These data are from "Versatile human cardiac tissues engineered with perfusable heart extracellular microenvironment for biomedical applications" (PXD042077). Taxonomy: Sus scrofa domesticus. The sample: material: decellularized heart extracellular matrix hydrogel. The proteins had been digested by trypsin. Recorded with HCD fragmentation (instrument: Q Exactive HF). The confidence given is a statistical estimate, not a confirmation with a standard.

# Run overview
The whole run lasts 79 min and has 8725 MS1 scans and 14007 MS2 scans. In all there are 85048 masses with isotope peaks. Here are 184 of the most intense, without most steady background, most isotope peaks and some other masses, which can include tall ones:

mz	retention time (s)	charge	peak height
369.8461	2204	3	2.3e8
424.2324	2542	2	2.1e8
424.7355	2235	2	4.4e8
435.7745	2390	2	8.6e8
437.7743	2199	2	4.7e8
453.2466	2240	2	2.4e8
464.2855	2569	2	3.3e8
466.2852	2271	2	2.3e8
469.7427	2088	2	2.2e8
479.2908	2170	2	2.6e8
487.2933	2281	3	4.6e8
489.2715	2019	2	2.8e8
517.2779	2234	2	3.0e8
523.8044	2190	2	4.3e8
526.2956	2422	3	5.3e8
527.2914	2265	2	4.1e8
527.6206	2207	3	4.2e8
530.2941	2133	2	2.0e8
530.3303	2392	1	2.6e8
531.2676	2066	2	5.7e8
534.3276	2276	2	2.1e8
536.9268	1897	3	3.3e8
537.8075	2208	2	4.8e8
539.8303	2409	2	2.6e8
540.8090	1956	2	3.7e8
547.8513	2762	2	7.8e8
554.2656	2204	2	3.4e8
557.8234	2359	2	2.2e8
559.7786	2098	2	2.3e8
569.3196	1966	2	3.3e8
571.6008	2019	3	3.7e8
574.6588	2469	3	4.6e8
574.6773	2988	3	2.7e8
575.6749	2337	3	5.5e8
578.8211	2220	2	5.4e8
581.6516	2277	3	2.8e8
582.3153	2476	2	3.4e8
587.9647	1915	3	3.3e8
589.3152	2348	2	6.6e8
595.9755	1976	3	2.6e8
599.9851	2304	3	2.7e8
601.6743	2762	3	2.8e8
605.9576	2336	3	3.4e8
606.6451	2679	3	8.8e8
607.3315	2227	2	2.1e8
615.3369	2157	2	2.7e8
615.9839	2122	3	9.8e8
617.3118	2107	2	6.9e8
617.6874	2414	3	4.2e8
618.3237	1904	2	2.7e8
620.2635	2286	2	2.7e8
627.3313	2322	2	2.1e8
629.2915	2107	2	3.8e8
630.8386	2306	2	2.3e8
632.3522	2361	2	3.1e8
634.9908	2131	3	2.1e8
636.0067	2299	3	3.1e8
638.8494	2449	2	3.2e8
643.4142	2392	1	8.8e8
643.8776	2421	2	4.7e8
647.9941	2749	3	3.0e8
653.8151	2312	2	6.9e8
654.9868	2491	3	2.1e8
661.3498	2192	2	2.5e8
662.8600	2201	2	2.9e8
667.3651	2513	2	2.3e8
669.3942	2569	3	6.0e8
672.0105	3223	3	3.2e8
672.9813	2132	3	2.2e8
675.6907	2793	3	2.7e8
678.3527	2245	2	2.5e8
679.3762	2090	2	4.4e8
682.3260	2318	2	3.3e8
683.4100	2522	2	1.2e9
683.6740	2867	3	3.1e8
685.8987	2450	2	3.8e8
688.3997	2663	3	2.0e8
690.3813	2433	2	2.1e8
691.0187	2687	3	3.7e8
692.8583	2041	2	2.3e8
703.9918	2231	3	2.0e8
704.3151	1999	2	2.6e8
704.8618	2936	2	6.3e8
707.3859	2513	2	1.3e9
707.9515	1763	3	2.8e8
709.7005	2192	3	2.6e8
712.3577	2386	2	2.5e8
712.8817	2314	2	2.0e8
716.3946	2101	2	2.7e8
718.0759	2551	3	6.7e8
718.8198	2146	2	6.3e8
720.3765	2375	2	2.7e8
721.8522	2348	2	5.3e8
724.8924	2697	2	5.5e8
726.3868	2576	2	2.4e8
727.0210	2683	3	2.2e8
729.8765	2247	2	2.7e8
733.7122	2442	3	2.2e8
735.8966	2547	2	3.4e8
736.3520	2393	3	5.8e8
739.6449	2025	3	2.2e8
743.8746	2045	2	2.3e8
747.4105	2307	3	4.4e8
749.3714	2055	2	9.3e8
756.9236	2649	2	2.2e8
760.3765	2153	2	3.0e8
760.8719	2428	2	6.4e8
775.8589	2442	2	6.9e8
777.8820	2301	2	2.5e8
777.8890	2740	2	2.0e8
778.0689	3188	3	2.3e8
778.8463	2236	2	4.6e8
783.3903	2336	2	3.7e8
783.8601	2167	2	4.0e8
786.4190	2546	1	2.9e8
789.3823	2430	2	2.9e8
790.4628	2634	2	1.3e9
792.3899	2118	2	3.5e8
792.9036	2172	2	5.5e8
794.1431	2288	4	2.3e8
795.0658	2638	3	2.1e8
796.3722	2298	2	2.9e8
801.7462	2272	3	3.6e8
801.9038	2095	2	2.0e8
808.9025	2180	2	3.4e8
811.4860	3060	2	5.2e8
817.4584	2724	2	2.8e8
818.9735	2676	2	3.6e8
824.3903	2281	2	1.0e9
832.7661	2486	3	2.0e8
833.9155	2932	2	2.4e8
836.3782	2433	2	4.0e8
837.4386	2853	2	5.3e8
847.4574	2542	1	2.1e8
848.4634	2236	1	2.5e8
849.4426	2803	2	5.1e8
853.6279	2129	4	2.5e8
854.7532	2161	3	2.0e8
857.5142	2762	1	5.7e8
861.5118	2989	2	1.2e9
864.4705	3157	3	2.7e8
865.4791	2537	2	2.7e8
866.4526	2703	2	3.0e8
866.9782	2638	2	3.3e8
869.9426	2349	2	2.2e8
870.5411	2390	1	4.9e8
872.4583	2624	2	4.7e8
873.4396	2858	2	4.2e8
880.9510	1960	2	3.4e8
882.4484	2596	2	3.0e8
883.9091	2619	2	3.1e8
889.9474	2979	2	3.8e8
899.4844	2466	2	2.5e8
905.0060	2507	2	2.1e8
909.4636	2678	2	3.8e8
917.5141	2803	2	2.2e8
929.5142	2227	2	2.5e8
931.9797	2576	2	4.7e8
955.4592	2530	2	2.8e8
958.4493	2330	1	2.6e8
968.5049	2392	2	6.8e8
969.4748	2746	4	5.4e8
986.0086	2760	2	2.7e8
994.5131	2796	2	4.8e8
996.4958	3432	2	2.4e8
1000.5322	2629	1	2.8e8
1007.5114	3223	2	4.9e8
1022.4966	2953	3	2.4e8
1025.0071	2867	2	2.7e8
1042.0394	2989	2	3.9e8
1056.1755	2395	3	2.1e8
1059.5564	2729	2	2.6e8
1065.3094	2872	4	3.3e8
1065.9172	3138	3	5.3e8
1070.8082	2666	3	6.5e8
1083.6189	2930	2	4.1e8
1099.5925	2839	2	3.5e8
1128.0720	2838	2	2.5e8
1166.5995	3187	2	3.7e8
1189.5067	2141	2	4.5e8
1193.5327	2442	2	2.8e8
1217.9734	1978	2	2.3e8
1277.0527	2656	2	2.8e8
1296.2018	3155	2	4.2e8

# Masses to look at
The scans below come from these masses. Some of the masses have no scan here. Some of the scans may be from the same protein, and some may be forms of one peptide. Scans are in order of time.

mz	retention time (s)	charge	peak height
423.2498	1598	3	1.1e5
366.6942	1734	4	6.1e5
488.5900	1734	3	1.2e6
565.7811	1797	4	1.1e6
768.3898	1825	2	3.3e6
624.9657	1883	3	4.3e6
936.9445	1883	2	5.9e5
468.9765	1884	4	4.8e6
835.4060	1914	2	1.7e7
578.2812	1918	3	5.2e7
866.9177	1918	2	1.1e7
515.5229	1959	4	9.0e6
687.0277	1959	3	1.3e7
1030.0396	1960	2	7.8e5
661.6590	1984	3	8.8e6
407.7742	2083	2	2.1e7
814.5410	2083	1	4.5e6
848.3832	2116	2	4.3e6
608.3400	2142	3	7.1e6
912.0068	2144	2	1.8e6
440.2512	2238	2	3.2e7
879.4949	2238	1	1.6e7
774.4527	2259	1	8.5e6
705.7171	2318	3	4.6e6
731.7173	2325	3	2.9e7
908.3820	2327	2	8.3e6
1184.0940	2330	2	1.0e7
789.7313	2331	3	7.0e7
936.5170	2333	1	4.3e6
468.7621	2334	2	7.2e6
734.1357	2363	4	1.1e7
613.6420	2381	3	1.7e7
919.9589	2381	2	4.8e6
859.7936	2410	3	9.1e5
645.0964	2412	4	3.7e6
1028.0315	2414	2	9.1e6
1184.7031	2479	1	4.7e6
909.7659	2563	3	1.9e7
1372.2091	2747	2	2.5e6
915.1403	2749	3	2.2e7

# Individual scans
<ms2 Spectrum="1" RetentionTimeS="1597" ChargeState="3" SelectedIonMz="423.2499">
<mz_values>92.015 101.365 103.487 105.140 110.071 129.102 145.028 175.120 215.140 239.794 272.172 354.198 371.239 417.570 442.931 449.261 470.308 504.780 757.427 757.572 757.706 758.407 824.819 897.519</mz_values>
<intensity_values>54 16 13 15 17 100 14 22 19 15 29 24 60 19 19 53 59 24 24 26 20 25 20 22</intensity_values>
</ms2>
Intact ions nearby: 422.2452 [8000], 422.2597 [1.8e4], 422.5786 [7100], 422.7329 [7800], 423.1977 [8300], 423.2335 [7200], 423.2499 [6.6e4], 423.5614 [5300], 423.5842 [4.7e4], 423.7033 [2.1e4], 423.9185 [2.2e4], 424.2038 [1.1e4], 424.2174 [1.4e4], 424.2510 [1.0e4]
ID: KLEPSDKVVPR
Estimated confidence: probable
Source protein: Titin (A0A8D0P1X1)
Peak annotations:
175.120	y1+
272.172	y2+
371.239	y3+
470.308	y4+
897.519	b8+
449.261	b8++
504.780	y9-H2O++
354.198	b3-NH3+
417.570	p-NH3+++

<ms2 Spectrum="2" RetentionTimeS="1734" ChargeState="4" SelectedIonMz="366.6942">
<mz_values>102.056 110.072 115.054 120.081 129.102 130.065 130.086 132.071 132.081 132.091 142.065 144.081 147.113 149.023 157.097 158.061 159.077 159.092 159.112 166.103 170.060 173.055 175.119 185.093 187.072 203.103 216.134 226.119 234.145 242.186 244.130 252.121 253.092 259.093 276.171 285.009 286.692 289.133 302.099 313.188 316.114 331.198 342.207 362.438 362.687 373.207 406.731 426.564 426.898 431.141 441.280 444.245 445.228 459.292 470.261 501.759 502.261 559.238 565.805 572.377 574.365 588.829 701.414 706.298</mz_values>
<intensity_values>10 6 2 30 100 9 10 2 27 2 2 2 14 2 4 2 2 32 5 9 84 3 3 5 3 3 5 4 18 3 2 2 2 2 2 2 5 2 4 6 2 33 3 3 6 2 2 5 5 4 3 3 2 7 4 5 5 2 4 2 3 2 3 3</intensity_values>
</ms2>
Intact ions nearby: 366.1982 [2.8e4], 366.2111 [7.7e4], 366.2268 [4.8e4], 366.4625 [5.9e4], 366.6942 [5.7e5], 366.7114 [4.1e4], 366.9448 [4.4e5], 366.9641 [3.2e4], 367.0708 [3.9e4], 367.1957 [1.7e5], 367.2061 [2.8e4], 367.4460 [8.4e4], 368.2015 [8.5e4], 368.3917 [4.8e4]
ID: WFKDGEEIKPSK
Estimated confidence: secure
Source protein: Titin (A0A8D0P1X1)
Peak annotations:
147.113	y1+
234.145	y2+
331.198	y3+
166.103	y3++
459.292	y4+
572.377	y5+
286.692	y5++
701.414	y6+
444.245	y8++
501.759	y9++
565.805	y10++
426.564	y11+++
129.102	y1-H2O+
130.086	y1-NH3+
216.134	y2-H2O+
313.188	y3-H2O+
157.097	y3-H2O++
441.280	y4-H2O+
342.207	y6-H2O++
406.731	y7-H2O++
445.228	b3-NH3+
362.438	p-NH3++++
302.099	int DGE
316.114	int GEE
431.141	int DGEE
102.056	immonium E
120.081	immonium F
159.092	immonium W
426.898	y11+++ M+1
502.261	y9++ M+1

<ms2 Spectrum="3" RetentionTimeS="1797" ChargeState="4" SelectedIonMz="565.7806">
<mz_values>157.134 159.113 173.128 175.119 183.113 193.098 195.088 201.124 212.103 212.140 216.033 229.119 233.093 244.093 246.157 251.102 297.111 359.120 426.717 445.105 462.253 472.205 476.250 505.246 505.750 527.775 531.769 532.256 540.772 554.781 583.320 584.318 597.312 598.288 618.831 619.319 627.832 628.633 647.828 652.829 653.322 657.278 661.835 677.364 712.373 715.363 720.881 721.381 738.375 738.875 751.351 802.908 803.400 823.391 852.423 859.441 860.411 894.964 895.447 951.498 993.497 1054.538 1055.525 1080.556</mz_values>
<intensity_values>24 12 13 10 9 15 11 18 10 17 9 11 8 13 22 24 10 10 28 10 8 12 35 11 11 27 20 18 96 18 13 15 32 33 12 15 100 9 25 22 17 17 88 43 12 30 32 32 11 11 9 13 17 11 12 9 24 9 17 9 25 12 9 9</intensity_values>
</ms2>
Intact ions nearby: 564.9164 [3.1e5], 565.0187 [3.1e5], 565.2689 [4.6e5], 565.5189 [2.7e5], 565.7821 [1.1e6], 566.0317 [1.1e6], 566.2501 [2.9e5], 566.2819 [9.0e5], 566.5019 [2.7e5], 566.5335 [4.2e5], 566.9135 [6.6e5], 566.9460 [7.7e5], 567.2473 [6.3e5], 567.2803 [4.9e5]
ID: LDDQANYSVSLTNHRGENVK
Estimated confidence: probable
Source protein: Titin (A0A8D0P1X1)
Peak annotations:
1054.538	y9+
527.775	y9++
584.318	y10++
627.832	y11++
677.364	y12++
720.881	y13++
859.441	y15++
894.964	y16++
229.119	b2+
472.205	b4+
657.278	b6+
618.831	y11-H2O++
619.319	y11-NH3++
712.373	y13-NH3++
201.124	a2+
359.120	int DDQ
721.381	y13++ M+1

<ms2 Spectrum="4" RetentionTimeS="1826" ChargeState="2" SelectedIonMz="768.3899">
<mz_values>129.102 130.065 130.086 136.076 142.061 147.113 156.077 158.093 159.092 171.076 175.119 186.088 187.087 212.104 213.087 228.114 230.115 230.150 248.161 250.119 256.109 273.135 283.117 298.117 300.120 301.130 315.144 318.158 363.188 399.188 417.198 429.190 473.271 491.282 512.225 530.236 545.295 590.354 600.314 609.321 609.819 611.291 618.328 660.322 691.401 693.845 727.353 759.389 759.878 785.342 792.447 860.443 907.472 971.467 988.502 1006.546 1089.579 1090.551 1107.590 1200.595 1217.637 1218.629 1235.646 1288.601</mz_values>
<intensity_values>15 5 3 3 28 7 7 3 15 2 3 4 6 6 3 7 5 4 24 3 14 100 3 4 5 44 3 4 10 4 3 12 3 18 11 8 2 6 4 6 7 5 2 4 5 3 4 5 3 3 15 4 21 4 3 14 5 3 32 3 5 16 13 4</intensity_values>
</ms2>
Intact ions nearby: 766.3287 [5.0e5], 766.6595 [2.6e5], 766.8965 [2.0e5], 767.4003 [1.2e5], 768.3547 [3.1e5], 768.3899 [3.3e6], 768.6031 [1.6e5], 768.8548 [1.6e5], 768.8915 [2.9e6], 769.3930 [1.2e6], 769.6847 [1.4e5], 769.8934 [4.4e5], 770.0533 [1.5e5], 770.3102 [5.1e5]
ID: (+57.02)-GWQTVDTTVKDTK
Estimated confidence: uncertain
Source protein: Titin (A0A8D0P1X1), if the peptide is right
Peak annotations:
147.113	y1+
248.161	y2+
363.188	y3+
491.282	y4+
590.354	y5+
691.401	y6+
792.447	y7+
907.472	y8+
1006.546	y9+
1107.590	y10+
1235.646	y11+
618.328	y11++
301.130	b2+
429.190	b3+
530.236	b4+
129.102	y1-H2O+
130.086	y1-NH3+
230.150	y2-H2O+
473.271	y4-H2O+
1089.579	y10-H2O+
545.295	y10-H2O++
1217.637	y11-H2O+
1218.629	y11-NH3+
609.321	y11-H2O++
609.819	y11-NH3++
283.117	b2-H2O+
512.225	b4-H2O+
611.291	b5-H2O+
273.135	a2+
759.389	p-H2O++
759.878	p-NH3++
212.104	int QT-H2O
230.115	int QT
315.144	int WQ
417.198	int TVDT
159.092	immonium W

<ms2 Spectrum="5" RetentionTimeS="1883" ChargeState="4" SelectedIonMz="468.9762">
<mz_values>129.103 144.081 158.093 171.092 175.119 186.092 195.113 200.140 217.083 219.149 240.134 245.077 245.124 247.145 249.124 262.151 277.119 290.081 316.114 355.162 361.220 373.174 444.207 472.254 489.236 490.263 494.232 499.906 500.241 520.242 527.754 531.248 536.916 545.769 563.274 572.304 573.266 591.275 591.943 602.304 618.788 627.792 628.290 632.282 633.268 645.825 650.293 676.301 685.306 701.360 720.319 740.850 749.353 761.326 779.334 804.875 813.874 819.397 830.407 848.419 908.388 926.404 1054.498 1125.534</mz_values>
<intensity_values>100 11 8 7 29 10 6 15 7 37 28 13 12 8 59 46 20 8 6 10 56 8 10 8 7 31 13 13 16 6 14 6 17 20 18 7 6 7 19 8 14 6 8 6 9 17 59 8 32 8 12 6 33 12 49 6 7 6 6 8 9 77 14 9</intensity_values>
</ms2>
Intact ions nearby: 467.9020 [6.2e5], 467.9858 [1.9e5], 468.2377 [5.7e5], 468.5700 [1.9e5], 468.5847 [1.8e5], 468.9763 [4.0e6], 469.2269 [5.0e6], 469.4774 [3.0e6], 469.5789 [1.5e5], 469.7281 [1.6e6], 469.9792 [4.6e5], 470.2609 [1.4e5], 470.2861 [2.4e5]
ID: VFEKDEAKFEC(+57.02)EVSR
Estimated confidence: secure
Source protein: Titin (A0A8D0P1X1)
Peak annotations:
175.119	y1+
262.151	y2+
361.220	y3+
490.263	y4+
650.293	y5+
779.334	y6+
926.404	y7+
1054.498	y8+
527.754	y8++
1125.534	y9+
563.274	y9++
627.792	y10++
685.306	y11++
749.353	y12++
499.906	y12+++
813.874	y13++
591.943	y14+++
444.207	y14++++
247.145	b2+
819.397	b7+
158.093	y1-NH3+
245.124	y2-NH3+
472.254	y4-H2O+
632.282	y5-H2O+
633.268	y5-NH3+
761.326	y6-H2O+
908.388	y7-H2O+
618.788	y10-H2O++
676.301	y11-H2O++
804.875	y13-H2O++
219.149	a2+
200.140	int AK
217.083	int DE-CO
245.077	int DE
249.124	int FE-CO
277.119	int FE
290.081	int EC(+57.02)
316.114	int DEA
355.162	int EKD-H2O
373.174	int EKD
520.242	int FEKD
500.241	y12+++ M+1
628.290	y10++ M+1

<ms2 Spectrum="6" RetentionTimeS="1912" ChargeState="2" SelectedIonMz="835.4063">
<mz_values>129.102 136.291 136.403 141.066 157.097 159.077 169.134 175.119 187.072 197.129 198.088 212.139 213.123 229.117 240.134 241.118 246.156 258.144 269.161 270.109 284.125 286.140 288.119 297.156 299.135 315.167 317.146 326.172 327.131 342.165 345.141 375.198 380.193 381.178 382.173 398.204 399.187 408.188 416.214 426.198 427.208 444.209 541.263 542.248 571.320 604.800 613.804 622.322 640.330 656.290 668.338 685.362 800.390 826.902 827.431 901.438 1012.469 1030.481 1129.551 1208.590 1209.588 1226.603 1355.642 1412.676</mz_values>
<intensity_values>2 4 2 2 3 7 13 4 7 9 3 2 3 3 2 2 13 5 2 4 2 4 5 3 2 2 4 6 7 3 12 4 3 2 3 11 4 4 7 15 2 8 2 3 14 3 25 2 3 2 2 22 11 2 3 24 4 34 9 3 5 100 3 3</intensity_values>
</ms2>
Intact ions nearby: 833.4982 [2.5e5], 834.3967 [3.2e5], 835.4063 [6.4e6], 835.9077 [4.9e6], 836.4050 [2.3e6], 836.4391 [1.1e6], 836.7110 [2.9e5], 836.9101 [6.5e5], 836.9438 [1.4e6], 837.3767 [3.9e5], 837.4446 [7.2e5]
ID: VGTGEPVETDNPVEAR
Estimated confidence: secure
Source protein: Titin (A0A8D0P1X1)
Peak annotations:
175.119	y1+
246.156	y2+
375.198	y3+
571.320	y5+
685.362	y6+
800.390	y7+
901.438	y8+
1030.481	y9+
1129.551	y10+
1226.603	y11+
613.804	y11++
1355.642	y12+
1412.676	y13+
157.097	b2+
258.144	b3+
315.167	b4+
444.209	b5+
541.263	b6+
640.330	b7+
668.338	y6-NH3+
1012.469	y9-H2O+
1208.590	y11-H2O+
604.800	y11-H2O++
240.134	b3-H2O+
297.156	b4-H2O+
426.198	b5-H2O+
622.322	b7-H2O+
129.102	a2+
416.214	a5+
141.066	int GT-H2O
159.077	int GT
169.134	int PV-CO
187.072	int GE
197.129	int PV
229.117	int VE
270.109	int TGE-H2O
284.125	int GEP
288.119	int TGE
326.172	int EPV
327.131	int DNP
345.141	int GTGE
542.248	int PVETD
656.290	int PVETDN

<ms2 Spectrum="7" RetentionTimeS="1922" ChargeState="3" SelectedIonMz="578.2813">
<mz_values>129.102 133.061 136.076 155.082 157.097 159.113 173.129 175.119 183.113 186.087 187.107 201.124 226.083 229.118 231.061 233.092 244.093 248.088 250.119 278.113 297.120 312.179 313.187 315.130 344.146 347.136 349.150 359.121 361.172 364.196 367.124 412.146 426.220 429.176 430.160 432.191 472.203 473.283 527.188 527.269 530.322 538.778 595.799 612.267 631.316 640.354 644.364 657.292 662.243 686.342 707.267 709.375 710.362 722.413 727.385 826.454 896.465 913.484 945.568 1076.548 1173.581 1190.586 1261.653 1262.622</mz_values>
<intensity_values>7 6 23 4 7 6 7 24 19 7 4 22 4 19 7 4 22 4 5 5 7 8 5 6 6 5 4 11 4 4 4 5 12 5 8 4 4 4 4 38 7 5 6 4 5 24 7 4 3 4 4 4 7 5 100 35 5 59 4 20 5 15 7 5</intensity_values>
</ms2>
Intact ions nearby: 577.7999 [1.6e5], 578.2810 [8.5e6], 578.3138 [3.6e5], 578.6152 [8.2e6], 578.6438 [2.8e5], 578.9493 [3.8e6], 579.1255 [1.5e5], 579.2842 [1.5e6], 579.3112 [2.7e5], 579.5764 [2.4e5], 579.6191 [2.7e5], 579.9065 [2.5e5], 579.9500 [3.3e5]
Compared with scan 3, the neutral mass is about 527.27 Da lighter. The peaks in common include that scan's b2+ and b4+. Moved by the same mass, divided by the ion's charge: scan 3's y9+ to 527.269 (y4+ here), y11++ to 364.196 (y6++ here), y15++ to 595.799 (y10++ here), y16++ to 631.316 (y11++ here).
ID: LDDQANYSVSLTNHR
Estimated confidence: secure
Source protein: Titin (A0A8D0P1X1)
Peak annotations:
175.119	y1+
312.179	y2+
426.220	y3+
527.269	y4+
640.354	y5+
727.385	y6+
364.196	y6++
826.454	y7+
913.484	y8+
1076.548	y9+
538.778	y9++
1190.586	y10+
595.799	y10++
631.316	y11++
229.118	b2+
344.146	b3+
472.203	b4+
709.375	y6-H2O+
710.362	y6-NH3+
896.465	y8-NH3+
686.342	y12-H2O++
201.124	a2+
159.113	int SV-CO
186.087	int AN
187.107	int SV
231.061	int DD
244.093	int DQ
250.119	int NY-CO
278.113	int NY
315.130	int DQA
349.150	int ANY
359.121	int DDQ
429.176	int DQAN
430.160	int DDQA
136.076	immonium Y

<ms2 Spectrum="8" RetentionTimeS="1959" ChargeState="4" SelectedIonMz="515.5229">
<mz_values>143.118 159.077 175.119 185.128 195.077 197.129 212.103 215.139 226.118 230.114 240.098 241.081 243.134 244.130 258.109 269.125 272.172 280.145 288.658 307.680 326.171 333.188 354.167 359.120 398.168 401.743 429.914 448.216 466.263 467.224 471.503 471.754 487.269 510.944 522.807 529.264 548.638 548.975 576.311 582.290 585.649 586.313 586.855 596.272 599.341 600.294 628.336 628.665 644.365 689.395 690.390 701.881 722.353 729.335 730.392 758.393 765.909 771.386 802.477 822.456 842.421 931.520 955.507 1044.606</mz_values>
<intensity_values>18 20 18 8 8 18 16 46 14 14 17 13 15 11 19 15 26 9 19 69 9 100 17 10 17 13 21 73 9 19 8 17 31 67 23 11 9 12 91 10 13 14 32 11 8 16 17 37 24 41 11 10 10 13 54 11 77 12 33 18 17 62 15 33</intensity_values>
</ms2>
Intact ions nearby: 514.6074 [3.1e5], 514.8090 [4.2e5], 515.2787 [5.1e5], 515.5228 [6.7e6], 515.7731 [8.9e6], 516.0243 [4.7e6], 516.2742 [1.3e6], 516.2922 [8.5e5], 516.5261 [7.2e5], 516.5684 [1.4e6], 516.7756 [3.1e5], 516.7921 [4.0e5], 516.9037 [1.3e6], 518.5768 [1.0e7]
ID: GTQEIAGDDKIELIKDGTR
Estimated confidence: secure
Source protein: Titin (A0A8D0P1X1)
Peak annotations:
175.119	y1+
333.188	y3+
448.216	y4+
576.311	y5+
288.658	y5++
689.395	y6+
802.477	y7+
401.743	y7++
931.520	y8+
466.263	y8++
1044.606	y9+
522.807	y9++
586.855	y10++
644.365	y11++
429.914	y11+++
701.881	y12++
730.392	y13++
487.269	y13+++
765.909	y14++
510.944	y14+++
822.456	y15++
548.638	y15+++
159.077	b2+
529.264	b5+
600.294	b6+
280.145	y5-NH3++
269.125	b3-H2O+
398.168	b4-H2O+
582.290	b6-H2O+
185.128	int IA
212.103	int TQ-H2O
215.139	int EI-CO
230.114	int TQ
240.098	int QE-H2O
243.134	int EI
244.130	int DK
258.109	int QE
359.120	int AGDD
548.975	y15+++ M+1

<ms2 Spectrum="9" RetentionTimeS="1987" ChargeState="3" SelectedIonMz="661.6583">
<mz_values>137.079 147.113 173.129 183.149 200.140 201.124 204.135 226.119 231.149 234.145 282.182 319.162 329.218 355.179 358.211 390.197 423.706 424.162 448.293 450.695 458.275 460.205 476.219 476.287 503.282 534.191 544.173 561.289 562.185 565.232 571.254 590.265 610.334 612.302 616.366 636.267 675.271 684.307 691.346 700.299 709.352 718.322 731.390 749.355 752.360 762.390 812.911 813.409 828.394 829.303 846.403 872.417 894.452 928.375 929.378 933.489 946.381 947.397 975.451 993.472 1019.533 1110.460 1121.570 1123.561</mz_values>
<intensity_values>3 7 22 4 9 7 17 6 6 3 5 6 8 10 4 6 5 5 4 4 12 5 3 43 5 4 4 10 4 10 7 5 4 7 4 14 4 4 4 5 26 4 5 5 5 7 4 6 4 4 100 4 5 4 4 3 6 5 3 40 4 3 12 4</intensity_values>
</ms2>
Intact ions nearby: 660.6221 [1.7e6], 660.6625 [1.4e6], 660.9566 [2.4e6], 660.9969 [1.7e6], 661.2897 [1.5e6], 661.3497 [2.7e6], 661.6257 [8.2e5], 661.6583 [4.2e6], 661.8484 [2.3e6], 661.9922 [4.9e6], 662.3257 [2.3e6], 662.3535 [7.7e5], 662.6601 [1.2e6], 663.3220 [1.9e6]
ID: DDKTLESGDKYDIIADGK
Estimated confidence: probable
Source protein: Titin (A0A8D0P1X1)
Peak annotations:
147.113	y1+
204.135	y2+
319.162	y3+
390.197	y4+
503.282	y5+
616.366	y6+
731.390	y7+
894.452	y8+
762.390	y14++
812.911	y15++
460.205	b4+
684.307	b12++
813.409	y15++ M+1
Likely interfering peptide: SLKFPLAC(+57.02)EEK (2+, m/z 661.35): b2+ 201.124, b3+ 329.218, b4+ 476.287, y4+ 565.232, y5+ 636.267, y6+ 749.355, y7+ 846.403, y8+ 993.472, y9+ 1121.570

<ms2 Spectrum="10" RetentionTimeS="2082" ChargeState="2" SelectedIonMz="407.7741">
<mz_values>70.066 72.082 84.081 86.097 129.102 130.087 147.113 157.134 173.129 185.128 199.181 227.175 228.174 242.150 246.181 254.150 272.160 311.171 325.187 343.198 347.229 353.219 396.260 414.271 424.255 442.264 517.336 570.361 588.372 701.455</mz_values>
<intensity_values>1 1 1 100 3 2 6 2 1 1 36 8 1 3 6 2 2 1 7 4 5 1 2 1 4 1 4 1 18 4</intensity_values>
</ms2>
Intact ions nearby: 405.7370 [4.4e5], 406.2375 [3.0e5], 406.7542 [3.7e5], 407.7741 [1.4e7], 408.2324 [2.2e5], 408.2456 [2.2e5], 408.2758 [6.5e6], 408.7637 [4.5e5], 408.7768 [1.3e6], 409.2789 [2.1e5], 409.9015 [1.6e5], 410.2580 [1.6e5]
ID: LLAGLTVK
Estimated confidence: secure
Source protein: Titin (A0A8D0P1X1)
Peak annotations:
147.113	y1+
246.181	y2+
347.229	y3+
517.336	y5+
588.372	y6+
701.455	y7+
227.175	b2+
129.102	y1-H2O+
130.087	y1-NH3+
570.361	y6-H2O+
199.181	a2+
157.134	int LA-CO
185.128	int LA
242.150	int LAG
254.150	int GLT-H2O
272.160	int GLT
343.198	int AGLT
72.082	immonium V
84.081	immonium K-NH3
86.097	immonium L/I

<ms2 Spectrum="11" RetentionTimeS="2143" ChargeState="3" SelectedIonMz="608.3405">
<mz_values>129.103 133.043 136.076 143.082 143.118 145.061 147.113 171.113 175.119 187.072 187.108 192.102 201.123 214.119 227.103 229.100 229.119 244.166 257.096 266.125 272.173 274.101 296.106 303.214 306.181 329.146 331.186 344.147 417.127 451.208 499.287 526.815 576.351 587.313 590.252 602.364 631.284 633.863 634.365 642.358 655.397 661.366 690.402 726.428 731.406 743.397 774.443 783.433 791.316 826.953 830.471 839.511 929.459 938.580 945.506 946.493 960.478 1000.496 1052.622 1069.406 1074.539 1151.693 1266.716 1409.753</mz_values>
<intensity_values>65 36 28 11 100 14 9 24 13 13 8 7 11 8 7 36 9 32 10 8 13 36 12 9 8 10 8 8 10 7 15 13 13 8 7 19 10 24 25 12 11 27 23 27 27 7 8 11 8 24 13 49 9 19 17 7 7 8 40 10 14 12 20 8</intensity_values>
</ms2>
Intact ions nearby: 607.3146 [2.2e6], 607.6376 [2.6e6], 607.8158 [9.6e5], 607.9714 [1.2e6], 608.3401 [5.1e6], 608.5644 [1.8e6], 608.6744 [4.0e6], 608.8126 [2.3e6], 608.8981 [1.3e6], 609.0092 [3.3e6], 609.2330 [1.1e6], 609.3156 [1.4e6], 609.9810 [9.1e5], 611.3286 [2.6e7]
ID: GISGEIDVNVIARPSAPK
Estimated confidence: secure
Source protein: Titin (A0A8D0P1X1)
Peak annotations:
147.113	y1+
244.166	y2+
499.287	y5+
655.397	y6+
726.428	y7+
839.511	y8+
938.580	y9+
1052.622	y10+
526.815	y10++
1151.693	y11+
576.351	y11++
1266.716	y12+
633.863	y12++
690.402	y13++
783.433	y15++
826.953	y16++
171.113	b2+
129.103	y1-H2O+
143.118	a2+
145.061	int SG
187.072	int GE
201.123	int IS
214.119	int VN
229.119	int ID
274.101	int SGE
329.146	int DVN
634.365	y12++ M+1

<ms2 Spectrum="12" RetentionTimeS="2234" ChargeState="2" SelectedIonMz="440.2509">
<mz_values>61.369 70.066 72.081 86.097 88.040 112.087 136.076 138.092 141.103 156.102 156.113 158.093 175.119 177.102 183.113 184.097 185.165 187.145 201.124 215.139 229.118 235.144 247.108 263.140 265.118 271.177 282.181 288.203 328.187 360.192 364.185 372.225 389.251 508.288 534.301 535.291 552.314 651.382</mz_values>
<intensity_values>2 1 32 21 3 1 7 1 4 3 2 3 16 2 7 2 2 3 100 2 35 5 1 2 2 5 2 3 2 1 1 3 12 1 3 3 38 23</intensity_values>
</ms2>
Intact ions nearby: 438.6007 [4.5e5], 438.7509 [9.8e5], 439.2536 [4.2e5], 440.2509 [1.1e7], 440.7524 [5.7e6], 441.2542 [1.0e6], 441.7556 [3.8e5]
ID: DLVYTLR
Estimated confidence: secure
Source protein: Titin (A0A8D0P1X1)
Peak annotations:
175.119	y1+
288.203	y2+
389.251	y3+
552.314	y4+
651.382	y5+
229.118	b2+
328.187	b3+
158.093	y1-NH3+
271.177	y2-NH3+
372.225	y3-NH3+
534.301	y4-H2O+
535.291	y4-NH3+
88.040	a1+
201.124	a2+
187.145	int TL-CO
215.139	int TL
235.144	int VY-CO
247.108	int YT-H2O
263.140	int VY
265.118	int YT
364.185	int VYT
72.081	immonium V
86.097	immonium L/I
112.087	immonium R-NH3
136.076	immonium Y

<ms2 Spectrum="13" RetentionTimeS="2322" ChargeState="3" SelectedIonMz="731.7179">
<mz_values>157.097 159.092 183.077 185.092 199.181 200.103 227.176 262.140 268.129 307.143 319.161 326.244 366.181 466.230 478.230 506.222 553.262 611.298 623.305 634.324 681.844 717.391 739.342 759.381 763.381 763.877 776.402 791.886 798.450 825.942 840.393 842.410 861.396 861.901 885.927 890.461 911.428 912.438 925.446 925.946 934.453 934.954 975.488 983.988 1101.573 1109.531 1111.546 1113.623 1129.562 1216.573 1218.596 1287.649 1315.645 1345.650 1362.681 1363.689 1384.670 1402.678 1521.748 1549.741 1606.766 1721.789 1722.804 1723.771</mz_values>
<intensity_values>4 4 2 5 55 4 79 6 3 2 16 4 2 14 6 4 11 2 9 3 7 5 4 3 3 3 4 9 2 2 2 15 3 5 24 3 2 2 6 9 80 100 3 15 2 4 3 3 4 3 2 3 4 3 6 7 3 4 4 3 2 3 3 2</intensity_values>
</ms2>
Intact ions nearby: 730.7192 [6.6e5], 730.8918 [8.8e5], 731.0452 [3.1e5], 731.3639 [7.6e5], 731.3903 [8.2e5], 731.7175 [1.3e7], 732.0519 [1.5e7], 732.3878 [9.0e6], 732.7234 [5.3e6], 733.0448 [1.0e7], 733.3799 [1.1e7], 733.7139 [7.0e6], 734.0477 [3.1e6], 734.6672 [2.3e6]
ID: ILVPSTGYPRPTATWSFGDK
Estimated confidence: secure
Source protein: Titin (A0A8D0P1X1)
Peak annotations:
262.140	y2+
319.161	y3+
466.230	y4+
553.262	y5+
739.342	y6+
840.393	y7+
911.428	y8+
1109.531	y10+
1362.681	y12+
681.844	y12++
763.381	y13++
791.886	y14++
842.410	y15++
885.927	y16++
934.453	y17++
623.305	y17+++
983.988	y18++
227.176	b2+
326.244	b3+
268.129	y5-H2O++
1345.650	y12-NH3+
925.446	y17-H2O++
925.946	y17-NH3++
199.181	a2+
157.097	int PS-CO
185.092	int PS
506.222	int PSTGY
159.092	immonium W
763.877	y13++ M+1
912.438	y8+ M+1
934.954	y17++ M+1
1363.689	y12+ M+1

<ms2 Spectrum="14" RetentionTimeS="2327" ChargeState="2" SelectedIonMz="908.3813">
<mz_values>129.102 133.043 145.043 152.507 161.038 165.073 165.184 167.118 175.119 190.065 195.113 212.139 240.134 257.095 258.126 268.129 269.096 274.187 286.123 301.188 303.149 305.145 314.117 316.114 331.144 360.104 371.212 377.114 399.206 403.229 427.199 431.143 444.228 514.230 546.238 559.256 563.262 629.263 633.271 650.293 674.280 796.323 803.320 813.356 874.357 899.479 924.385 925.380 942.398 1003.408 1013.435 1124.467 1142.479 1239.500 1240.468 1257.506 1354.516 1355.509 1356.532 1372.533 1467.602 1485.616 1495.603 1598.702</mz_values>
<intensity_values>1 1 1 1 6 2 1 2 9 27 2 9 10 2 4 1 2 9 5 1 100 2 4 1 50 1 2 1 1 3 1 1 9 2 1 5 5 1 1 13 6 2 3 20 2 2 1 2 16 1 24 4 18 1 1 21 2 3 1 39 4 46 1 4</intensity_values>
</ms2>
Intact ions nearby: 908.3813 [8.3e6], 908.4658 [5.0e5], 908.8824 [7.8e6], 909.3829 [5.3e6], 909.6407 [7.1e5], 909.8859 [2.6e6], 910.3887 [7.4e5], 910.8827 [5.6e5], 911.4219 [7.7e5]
ID: (+57.02)-C(+57.02)LLDDEAEYSC(+57.02)EVR
Estimated confidence: favoured
Source protein: Titin (A0A8D0P1X1), if the peptide is right
Peak annotations:
175.119	y1+
274.187	y2+
403.229	y3+
563.262	y4+
650.293	y5+
813.356	y6+
942.398	y7+
1013.435	y8+
1142.479	y9+
1257.506	y10+
629.263	y10++
1372.533	y11+
1485.616	y12+
1598.702	y13+
331.144	b2+
444.228	b3+
559.256	b4+
674.280	b5+
803.320	b6+
874.357	b7+
1003.408	b8+
546.238	y4-NH3+
633.271	y5-NH3+
796.323	y6-NH3+
924.385	y7-H2O+
925.380	y7-NH3+
1124.467	y9-H2O+
1239.500	y10-H2O+
1240.468	y10-NH3+
1354.516	y11-H2O+
1355.509	y11-NH3+
1467.602	y12-H2O+
190.065	a1+
303.149	a2+
316.114	int DEA
360.104	int DDE
377.114	int SC(+57.02)E
431.143	int DDEA
133.043	immonium C(cam)

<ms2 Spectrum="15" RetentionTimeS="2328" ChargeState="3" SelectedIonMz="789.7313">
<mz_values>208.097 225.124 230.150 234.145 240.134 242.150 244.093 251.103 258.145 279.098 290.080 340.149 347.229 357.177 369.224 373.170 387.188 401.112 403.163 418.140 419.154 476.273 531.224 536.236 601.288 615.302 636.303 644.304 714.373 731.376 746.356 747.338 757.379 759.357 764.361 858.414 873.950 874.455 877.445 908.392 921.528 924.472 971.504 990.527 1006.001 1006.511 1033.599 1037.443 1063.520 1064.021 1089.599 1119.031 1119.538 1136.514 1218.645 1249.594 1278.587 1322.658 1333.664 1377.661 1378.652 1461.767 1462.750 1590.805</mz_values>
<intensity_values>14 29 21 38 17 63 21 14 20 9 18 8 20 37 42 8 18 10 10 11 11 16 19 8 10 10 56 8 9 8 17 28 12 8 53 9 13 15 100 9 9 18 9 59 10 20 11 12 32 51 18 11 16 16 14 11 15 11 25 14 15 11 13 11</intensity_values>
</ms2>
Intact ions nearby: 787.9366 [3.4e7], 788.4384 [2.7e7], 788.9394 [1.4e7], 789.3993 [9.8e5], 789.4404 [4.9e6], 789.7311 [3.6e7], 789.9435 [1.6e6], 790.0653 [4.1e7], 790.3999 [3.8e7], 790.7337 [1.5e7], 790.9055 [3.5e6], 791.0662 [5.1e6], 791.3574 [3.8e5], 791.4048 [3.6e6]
ID: LQDYTGVEKDEVILQC(+57.02)EISK
Estimated confidence: secure
Source protein: Titin (A0A8D0P1X1)
Peak annotations:
234.145	y2+
347.229	y3+
476.273	y4+
636.303	y5+
764.361	y6+
877.445	y7+
990.527	y8+
1089.599	y9+
1218.645	y10+
1333.664	y11+
1461.767	y12+
1590.805	y13+
873.950	y15++
924.472	y16++
1006.001	y17++
1063.520	y18++
242.150	b2+
357.177	b3+
1278.587	b11+
1377.661	b12+
746.356	y6-H2O+
747.338	y6-NH3+
1119.031	y19-NH3++
225.124	b2-NH3+
340.149	b3-NH3+
230.150	int EK-CO
240.134	int EK-H2O
244.093	int QD
251.103	int DY-CO
258.145	int EK
279.098	int DY
290.080	int C(+57.02)E
373.170	int EKD
387.188	int TGVE
403.163	int C(+57.02)EI
418.140	int QC(+57.02)E
531.224	int LQC(+57.02)E
874.455	y15++ M+1
1006.511	y17++ M+1
1064.021	y18++ M+1
1119.538	y19-NH3++ M+1

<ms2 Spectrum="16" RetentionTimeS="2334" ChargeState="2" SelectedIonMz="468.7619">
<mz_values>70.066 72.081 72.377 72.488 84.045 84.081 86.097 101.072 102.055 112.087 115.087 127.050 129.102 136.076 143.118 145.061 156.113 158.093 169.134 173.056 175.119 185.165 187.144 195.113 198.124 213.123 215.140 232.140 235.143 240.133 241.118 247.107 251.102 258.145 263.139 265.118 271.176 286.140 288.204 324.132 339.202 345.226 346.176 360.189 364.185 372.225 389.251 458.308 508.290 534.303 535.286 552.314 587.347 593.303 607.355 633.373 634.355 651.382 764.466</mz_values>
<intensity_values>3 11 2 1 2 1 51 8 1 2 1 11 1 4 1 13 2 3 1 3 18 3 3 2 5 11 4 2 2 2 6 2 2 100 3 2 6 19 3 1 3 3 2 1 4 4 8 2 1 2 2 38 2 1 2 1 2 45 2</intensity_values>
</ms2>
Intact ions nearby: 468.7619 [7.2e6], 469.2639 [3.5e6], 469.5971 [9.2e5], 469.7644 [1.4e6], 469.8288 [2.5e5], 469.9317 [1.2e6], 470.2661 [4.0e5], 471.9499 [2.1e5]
Compared with scan 12, the neutral mass is about 57.02 Da heavier. Recurring here: that scan's y1+, y2+, y3+, y4+ and y5+. Shifted by that mass: that scan's b2+ to 286.140.
ID: (+57.02)-DLVYTLR
Estimated confidence: probable
Source protein: Titin (A0A8D0P1X1)
Peak annotations:
175.119	y1+
288.204	y2+
389.251	y3+
552.314	y4+
651.382	y5+
764.466	y6+
173.056	b1+
286.140	b2+
158.093	y1-NH3+
271.176	y2-NH3+
372.225	y3-NH3+
534.303	y4-H2O+
535.286	y4-NH3+
633.373	y5-H2O+
634.355	y5-NH3+
145.061	a1+
258.145	a2+
187.144	int TL-CO
215.140	int TL
235.143	int VY-CO
247.107	int YT-H2O
263.139	int VY
265.118	int YT
346.176	int VYT-H2O
364.185	int VYT
72.081	immonium V
86.097	immonium L/I
112.087	immonium R-NH3
136.076	immonium Y

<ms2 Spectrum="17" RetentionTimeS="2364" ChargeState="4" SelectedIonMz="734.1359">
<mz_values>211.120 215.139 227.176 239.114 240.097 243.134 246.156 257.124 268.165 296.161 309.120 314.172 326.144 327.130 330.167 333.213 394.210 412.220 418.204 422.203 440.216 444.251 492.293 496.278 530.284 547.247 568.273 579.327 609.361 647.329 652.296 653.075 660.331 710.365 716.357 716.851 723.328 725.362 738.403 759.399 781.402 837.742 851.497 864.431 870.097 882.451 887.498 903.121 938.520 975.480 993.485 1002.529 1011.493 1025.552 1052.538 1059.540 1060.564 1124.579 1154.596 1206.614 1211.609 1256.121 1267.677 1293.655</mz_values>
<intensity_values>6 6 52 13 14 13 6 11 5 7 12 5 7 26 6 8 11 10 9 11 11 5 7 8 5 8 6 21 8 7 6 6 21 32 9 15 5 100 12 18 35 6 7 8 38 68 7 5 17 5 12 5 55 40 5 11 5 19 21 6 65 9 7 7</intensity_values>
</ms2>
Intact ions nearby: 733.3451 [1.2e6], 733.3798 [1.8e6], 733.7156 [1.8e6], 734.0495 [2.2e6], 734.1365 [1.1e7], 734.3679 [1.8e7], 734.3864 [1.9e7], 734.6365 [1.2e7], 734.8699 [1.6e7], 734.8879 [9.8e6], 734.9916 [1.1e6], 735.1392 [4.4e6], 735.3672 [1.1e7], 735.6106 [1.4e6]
Against scan 13, the neutral mass is about 740.38 Da heavier. Shared peaks include scan 13's b2+. Moved by the same mass, divided by the ion's charge: scan 13's y2+ to 1002.529 (y9+ here), y3+ to 1059.540 (y10+ here), y4+ to 1206.614 (y11+ here), y5+ to 1293.655 (y12+ here), y16++ to 1256.121 (y23++ here).
ID: ILVPSTGYPRPTATWSFGDKVLEAGDR
Estimated confidence: probable
Source protein: Titin (A0A8D0P1X1)
Peak annotations:
418.204	y4+
547.247	y5+
660.331	y6+
759.399	y7+
887.498	y8+
444.251	y8++
1002.529	y9+
1059.540	y10+
1206.614	y11+
1293.655	y12+
647.329	y12++
1256.121	y23++
837.742	y23+++
870.097	y24+++
903.121	y25+++
227.176	b2+
296.161	int LEA-H2O
314.172	int LEA
Likely interfering peptide: QQSLETAMSFVAR (2+, m/z 734.37): y2+ 246.156, b2+ 257.124, y4+ 492.293, y5+ 579.327, y6+ 710.365, y7+ 781.402, y8+ 882.451, y9+ 1011.493, y10+ 1124.579, y11+ 1211.609

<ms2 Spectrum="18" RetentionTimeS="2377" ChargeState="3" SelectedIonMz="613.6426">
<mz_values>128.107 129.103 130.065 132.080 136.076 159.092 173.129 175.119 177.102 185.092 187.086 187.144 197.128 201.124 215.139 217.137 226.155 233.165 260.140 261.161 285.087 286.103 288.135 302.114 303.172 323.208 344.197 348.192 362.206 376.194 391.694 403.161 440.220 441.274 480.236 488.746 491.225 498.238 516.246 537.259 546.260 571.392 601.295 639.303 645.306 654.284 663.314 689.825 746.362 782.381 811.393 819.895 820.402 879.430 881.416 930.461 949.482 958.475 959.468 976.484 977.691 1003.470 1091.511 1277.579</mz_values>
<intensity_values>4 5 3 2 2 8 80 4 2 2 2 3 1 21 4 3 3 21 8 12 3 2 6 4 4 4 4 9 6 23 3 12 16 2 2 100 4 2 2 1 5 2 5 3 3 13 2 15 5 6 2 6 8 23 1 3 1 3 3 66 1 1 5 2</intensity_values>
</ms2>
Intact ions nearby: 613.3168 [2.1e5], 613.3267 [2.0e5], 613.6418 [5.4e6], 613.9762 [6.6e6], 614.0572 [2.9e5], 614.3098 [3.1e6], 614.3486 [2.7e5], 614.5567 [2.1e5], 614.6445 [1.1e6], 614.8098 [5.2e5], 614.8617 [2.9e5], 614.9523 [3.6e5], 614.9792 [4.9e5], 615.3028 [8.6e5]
ID: SIFLTWDPPKYDGGSR
Estimated confidence: secure
Source protein: Titin (A0A8D0P1X1)
Peak annotations:
175.119	y1+
376.194	y4+
491.225	y5+
654.284	y6+
782.381	y7+
391.694	y7++
879.430	y8+
440.220	y8++
976.484	y9+
488.746	y9++
1091.511	y10+
546.260	y10++
1277.579	y11+
639.303	y11++
689.825	y12++
746.362	y13++
819.895	y14++
201.124	b2+
348.192	b3+
958.475	y9-H2O+
480.236	y9-NH3++
537.259	y10-H2O++
811.393	y14-NH3++
173.129	a2+
187.144	int LT-CO
197.128	int LT-H2O
215.139	int LT
226.155	int PK
233.165	int IF-CO
260.140	int TW-CO
261.161	int IF
288.135	int TW
302.114	int WD
323.208	int PPK
344.197	int FLT-H2O
362.206	int FLT
403.161	int TWD
516.246	int LTWD
601.295	int PPKYD
136.076	immonium Y
159.092	immonium W
820.402	y14++ M+1

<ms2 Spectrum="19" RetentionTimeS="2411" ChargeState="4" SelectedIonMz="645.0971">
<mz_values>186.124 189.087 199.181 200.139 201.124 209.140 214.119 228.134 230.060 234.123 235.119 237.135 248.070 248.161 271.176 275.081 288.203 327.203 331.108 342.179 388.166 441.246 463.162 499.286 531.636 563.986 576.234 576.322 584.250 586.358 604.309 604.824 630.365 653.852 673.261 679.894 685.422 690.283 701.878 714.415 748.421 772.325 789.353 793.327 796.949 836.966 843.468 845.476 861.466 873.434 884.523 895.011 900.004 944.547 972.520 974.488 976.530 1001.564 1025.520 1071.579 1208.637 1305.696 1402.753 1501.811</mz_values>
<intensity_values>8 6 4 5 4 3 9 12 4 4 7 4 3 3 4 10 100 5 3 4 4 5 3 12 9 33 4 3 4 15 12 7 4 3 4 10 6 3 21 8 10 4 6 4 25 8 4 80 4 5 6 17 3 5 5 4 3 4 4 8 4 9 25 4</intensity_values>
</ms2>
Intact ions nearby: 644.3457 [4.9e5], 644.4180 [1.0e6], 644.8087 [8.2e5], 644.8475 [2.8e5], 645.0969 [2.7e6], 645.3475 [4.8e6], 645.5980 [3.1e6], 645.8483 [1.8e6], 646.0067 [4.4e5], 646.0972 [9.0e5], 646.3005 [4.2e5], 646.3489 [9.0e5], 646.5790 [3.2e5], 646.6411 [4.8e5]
ID: TSC(+57.02)NLNVVPPHVEFLRPLTDLR
Estimated confidence: secure
Source protein: Titin (A0A8D0P1X1)
Peak annotations:
288.203	y2+
714.415	y6+
630.365	y10++
679.894	y11++
748.421	y12++
499.286	y12+++
796.949	y13++
531.636	y13+++
845.476	y14++
563.986	y14+++
895.011	y15++
944.547	y16++
1001.564	y17++
189.087	b2+
463.162	b4+
690.283	b6+
789.353	b7+
271.176	y2-NH3+
836.966	y14-NH3++
331.108	b3-H2O+
673.261	b6-NH3+
772.325	b7-NH3+
186.124	int NV-CO
200.139	int NL-CO
209.140	int HV-CO
214.119	int NV
228.134	int NL
230.060	int SC(+57.02)-H2O
235.119	int PH
237.135	int HV
248.070	int SC(+57.02)
275.081	int C(+57.02)N
327.203	int LNV
342.179	int NLN
388.166	int C(+57.02)NL
441.246	int NLNV

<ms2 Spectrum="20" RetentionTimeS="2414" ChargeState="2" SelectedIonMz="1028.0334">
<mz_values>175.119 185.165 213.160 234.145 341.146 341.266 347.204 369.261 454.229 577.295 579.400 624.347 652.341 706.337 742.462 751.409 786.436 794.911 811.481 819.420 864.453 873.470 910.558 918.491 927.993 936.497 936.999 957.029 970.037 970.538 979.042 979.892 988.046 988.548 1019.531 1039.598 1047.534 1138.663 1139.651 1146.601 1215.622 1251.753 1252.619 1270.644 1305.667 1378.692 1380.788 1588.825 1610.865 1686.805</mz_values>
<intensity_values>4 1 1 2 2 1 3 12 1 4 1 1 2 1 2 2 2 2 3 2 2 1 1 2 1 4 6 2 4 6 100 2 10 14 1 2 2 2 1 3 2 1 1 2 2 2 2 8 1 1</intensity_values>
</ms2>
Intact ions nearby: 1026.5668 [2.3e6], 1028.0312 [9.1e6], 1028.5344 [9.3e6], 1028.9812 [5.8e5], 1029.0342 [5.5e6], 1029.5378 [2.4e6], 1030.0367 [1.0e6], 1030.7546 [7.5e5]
ID: LVRPLYS(+79.97)VEVIETETAR
Estimated confidence: secure
Source protein: Titin (A0A8D0P1X1)
Peak annotations:
175.119	y1+
347.204	y3+
577.295	y5+
706.337	y6+
819.420	y7+
918.491	y8+
1047.534	y9+
1146.601	y10+
1686.805	y14+
213.160	b2+
369.261	b3+
579.400	b5+
742.462	b6+
1215.622	y11-H3PO4+
1378.692	y12-H3PO4+
1588.825	y14-H3PO4+
794.911	y14-H3PO4++
811.481	b7-H3PO4+
910.558	b8-H3PO4+
1039.598	b9-H3PO4+
1138.663	b10-H3PO4+
1251.753	b11-H3PO4+
1380.788	b12-H3PO4+
185.165	a2+
341.266	a3+
979.042	p-H3PO4++

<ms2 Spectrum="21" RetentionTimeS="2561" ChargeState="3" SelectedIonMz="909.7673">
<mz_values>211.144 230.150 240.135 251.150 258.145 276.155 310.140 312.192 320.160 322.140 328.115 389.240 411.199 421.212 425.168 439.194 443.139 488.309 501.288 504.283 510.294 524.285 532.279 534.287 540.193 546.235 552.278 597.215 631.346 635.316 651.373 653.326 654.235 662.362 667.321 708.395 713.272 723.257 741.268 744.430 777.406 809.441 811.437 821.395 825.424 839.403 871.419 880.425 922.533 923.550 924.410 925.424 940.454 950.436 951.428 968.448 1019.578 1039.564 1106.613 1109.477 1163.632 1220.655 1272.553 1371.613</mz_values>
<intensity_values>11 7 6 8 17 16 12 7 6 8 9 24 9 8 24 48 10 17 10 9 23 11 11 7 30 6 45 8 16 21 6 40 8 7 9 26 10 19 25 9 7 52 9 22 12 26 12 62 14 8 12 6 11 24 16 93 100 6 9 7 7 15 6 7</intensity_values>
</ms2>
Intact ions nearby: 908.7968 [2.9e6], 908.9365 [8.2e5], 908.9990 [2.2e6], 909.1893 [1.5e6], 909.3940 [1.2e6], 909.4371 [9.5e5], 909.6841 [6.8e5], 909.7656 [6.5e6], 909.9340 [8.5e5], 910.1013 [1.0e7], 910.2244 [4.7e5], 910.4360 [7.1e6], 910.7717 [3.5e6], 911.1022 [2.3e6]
ID: DSVHLTWEPPDDDGGSPLTGYVIEK
Estimated confidence: secure
Source protein: Titin (A0A8D0P1X1)
Peak annotations:
276.155	y2+
389.240	y3+
488.309	y4+
651.373	y5+
708.395	y6+
809.441	y7+
922.533	y8+
1019.578	y9+
510.294	y9++
1106.613	y10+
1163.632	y11+
1220.655	y12+
880.425	y17++
439.194	b4+
552.278	b5+
653.326	b6+
839.403	b7+
968.448	b8+
258.145	y2-H2O+
501.288	y9-H2O++
871.419	y17-H2O++
635.316	b6-H2O+
821.395	b7-H2O+
411.199	b7-H2O++
950.436	b8-H2O+
524.285	a5+
940.454	a8+
211.144	int PL
251.150	int HL
310.140	int PPD
312.192	int PLT
320.160	int GYV
322.140	int TGY
328.115	int PDD
421.212	int TGYV
425.168	int PPDD
443.139	int PDDD
532.279	int PLTGY
540.193	int PPDDD
597.215	int PPDDDG
631.346	int PLTGYV

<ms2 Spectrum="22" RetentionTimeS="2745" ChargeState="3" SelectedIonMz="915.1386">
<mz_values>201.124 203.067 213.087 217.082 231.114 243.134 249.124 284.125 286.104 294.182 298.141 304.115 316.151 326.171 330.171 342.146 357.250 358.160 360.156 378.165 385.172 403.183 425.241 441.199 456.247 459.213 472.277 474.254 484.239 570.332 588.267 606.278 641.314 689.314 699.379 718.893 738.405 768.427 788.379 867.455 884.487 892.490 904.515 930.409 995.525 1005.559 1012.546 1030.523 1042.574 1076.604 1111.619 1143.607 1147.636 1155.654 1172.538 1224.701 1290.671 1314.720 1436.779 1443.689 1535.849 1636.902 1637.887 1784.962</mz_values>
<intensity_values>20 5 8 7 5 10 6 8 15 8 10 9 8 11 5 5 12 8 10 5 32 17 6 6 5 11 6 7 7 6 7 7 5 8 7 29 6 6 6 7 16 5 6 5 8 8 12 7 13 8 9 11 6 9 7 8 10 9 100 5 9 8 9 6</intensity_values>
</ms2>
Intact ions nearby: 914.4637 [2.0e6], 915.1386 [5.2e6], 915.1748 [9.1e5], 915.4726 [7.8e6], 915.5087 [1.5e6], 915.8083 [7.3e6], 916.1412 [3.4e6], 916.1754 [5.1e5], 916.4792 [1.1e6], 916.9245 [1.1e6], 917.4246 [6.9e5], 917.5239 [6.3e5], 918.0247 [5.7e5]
ID: VTDSVTDLEFTVPDLVQGKEYLFK
Estimated confidence: secure
Source protein: Titin (A0A8D0P1X1)
Peak annotations:
294.182	y2+
570.332	y4+
699.379	y5+
884.487	y7+
1012.546	y8+
1111.619	y9+
1224.701	y10+
1436.779	y12+
718.893	y12++
1535.849	y13+
768.427	y13++
1636.902	y14+
892.490	y15++
201.124	b2+
316.151	b3+
403.183	b4+
867.455	y7-NH3+
995.525	y8-NH3+
298.141	b3-H2O+
385.172	b4-H2O+
484.239	b5-H2O+
203.067	int DS
213.087	int PD
217.082	int TD
231.114	int FT-H2O
243.134	int LE
249.124	int FT
286.104	int TDS-H2O
304.115	int TDS
326.171	int PDL
358.160	int DLE
360.156	int EFT-H2O
378.165	int EFT
425.241	int VPDL
456.247	int DLVQ
459.213	int TDLE
Likely interfering peptide: GIIRPGTAFELLEAQAATGYVIDPIK (3+, m/z 915.17): y3+ 357.250, y4+ 472.277, y8+ 904.515, y9+ 1005.559, b10+ 1042.574, y10+ 1076.604, y11+ 1147.636, b11+ 1155.654

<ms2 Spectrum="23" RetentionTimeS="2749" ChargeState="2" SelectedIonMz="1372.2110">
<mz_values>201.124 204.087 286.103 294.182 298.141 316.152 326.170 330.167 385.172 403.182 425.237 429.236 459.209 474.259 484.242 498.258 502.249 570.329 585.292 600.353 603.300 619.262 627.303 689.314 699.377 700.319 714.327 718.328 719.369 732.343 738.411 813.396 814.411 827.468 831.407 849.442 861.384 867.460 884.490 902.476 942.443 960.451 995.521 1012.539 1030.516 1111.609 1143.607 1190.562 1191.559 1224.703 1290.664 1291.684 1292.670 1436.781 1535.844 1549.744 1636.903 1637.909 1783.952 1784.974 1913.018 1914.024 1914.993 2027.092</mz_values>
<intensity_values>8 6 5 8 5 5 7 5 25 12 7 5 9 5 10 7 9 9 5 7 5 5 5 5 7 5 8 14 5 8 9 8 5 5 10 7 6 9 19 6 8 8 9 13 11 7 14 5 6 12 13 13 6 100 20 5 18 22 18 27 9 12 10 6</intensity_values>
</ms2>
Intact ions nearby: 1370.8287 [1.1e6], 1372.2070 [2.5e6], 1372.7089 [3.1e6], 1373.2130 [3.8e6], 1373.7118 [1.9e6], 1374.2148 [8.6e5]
Same neutral mass as scan 22, in a different charge state and at about the same time. The peaks in common include that scan's y5+, y7+, y8+, y9+, y10+, y12+, y13+ and y14+.
ID: VTDSVTDLEFTVPDLVQGKEYLFK
Estimated confidence: secure
Source protein: Titin (A0A8D0P1X1)
Peak annotations:
294.182	y2+
570.329	y4+
699.377	y5+
827.468	y6+
884.490	y7+
1012.539	y8+
1111.609	y9+
1224.703	y10+
1436.781	y12+
1535.844	y13+
1636.903	y14+
1783.952	y15+
1913.018	y16+
201.124	b2+
316.152	b3+
403.182	b4+
502.249	b5+
603.300	b6+
718.328	b7+
831.407	b8+
960.451	b9+
867.460	y7-NH3+
995.521	y8-NH3+
298.141	b3-H2O+
385.172	b4-H2O+
484.242	b5-H2O+
585.292	b6-H2O+
700.319	b7-H2O+
813.396	b8-H2O+
942.443	b9-H2O+
1190.562	b11-H2O+
1290.664	b23-NH3++
474.259	a5+
326.170	int PDL
330.167	int TDL
425.237	int VPDL
429.236	int VTDL
459.209	int TDLE
1191.559	b11-H2O+ M+1
1637.909	y14+ M+1
1914.024	y16+ M+1

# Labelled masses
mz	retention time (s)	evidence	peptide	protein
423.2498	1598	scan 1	KLEPSDKVVPR	Titin (A0A8D0P1X1)
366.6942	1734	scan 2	WFKDGEEIKPSK	Titin (A0A8D0P1X1)
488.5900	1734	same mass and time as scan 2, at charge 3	WFKDGEEIKPSK	Titin (A0A8D0P1X1)
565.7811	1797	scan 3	LDDQANYSVSLTNHRGENVK	Titin (A0A8D0P1X1)
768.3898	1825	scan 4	(+57.02)-GWQTVDTTVKDTK (uncertain)	Titin (A0A8D0P1X1), if the peptide is right
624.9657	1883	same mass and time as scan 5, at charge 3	VFEKDEAKFEC(+57.02)EVSR	Titin (A0A8D0P1X1)
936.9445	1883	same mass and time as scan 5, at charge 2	VFEKDEAKFEC(+57.02)EVSR	Titin (A0A8D0P1X1)
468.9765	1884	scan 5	VFEKDEAKFEC(+57.02)EVSR	Titin (A0A8D0P1X1)
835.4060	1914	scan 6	VGTGEPVETDNPVEAR	Titin (A0A8D0P1X1)
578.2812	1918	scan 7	LDDQANYSVSLTNHR	Titin (A0A8D0P1X1)
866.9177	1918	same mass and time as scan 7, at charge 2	LDDQANYSVSLTNHR	Titin (A0A8D0P1X1)
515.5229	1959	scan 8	GTQEIAGDDKIELIKDGTR	Titin (A0A8D0P1X1)
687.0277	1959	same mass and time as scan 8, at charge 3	GTQEIAGDDKIELIKDGTR	Titin (A0A8D0P1X1)
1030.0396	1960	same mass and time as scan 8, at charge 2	GTQEIAGDDKIELIKDGTR	Titin (A0A8D0P1X1)
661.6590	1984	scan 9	DDKTLESGDKYDIIADGK	Titin (A0A8D0P1X1)
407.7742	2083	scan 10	LLAGLTVK	Titin (A0A8D0P1X1)
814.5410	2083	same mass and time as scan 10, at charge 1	LLAGLTVK	Titin (A0A8D0P1X1)
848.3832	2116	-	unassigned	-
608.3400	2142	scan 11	GISGEIDVNVIARPSAPK	Titin (A0A8D0P1X1)
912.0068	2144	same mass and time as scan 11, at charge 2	GISGEIDVNVIARPSAPK	Titin (A0A8D0P1X1)
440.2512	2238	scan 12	DLVYTLR	Titin (A0A8D0P1X1)
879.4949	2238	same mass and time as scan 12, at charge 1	DLVYTLR	Titin (A0A8D0P1X1)
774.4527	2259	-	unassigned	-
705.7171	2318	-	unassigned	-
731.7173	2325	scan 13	ILVPSTGYPRPTATWSFGDK	Titin (A0A8D0P1X1)
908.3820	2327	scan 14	(+57.02)-C(+57.02)LLDDEAEYSC(+57.02)EVR (uncertain)	Titin (A0A8D0P1X1), if the peptide is right
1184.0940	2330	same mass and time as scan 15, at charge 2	LQDYTGVEKDEVILQC(+57.02)EISK	Titin (A0A8D0P1X1)
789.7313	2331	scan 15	LQDYTGVEKDEVILQC(+57.02)EISK	Titin (A0A8D0P1X1)
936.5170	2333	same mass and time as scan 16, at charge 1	(+57.02)-DLVYTLR	Titin (A0A8D0P1X1)
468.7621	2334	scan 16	(+57.02)-DLVYTLR	Titin (A0A8D0P1X1)
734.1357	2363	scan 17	ILVPSTGYPRPTATWSFGDKVLEAGDR	Titin (A0A8D0P1X1)
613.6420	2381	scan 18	SIFLTWDPPKYDGGSR	Titin (A0A8D0P1X1)
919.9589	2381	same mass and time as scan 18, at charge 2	SIFLTWDPPKYDGGSR	Titin (A0A8D0P1X1)
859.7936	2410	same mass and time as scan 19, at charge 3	TSC(+57.02)NLNVVPPHVEFLRPLTDLR	Titin (A0A8D0P1X1)
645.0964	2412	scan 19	TSC(+57.02)NLNVVPPHVEFLRPLTDLR	Titin (A0A8D0P1X1)
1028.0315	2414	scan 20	LVRPLYS(+79.97)VEVIETETAR	Titin (A0A8D0P1X1)
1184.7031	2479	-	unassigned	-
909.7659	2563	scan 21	DSVHLTWEPPDDDGGSPLTGYVIEK	Titin (A0A8D0P1X1)
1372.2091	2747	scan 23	VTDSVTDLEFTVPDLVQGKEYLFK	Titin (A0A8D0P1X1)
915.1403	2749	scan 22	VTDSVTDLEFTVPDLVQGKEYLFK	Titin (A0A8D0P1X1)

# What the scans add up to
- Scans 1, 2, 3, 5, 6, 7, 8, 9, 10, 11, 12, 13, 15, 16, 17, 18, 19, 20, 21, 22 and 23: 19 peptides of Titin (A0A8D0P1X1). These scans cover residues 5459-5473, 5483-5501, 5632-5651, 5658-5669, 5717-5733, 5842-5852, 5971-5992, 6195-6212, 6299-6305, 6311-6330, 6778-6793, 7022-7048, 7083-7100, 7110-7134, 7145-7168, 7211-7226 and 7304-7311 of its 27034 residues. Scans 4 and 14 may belong here too.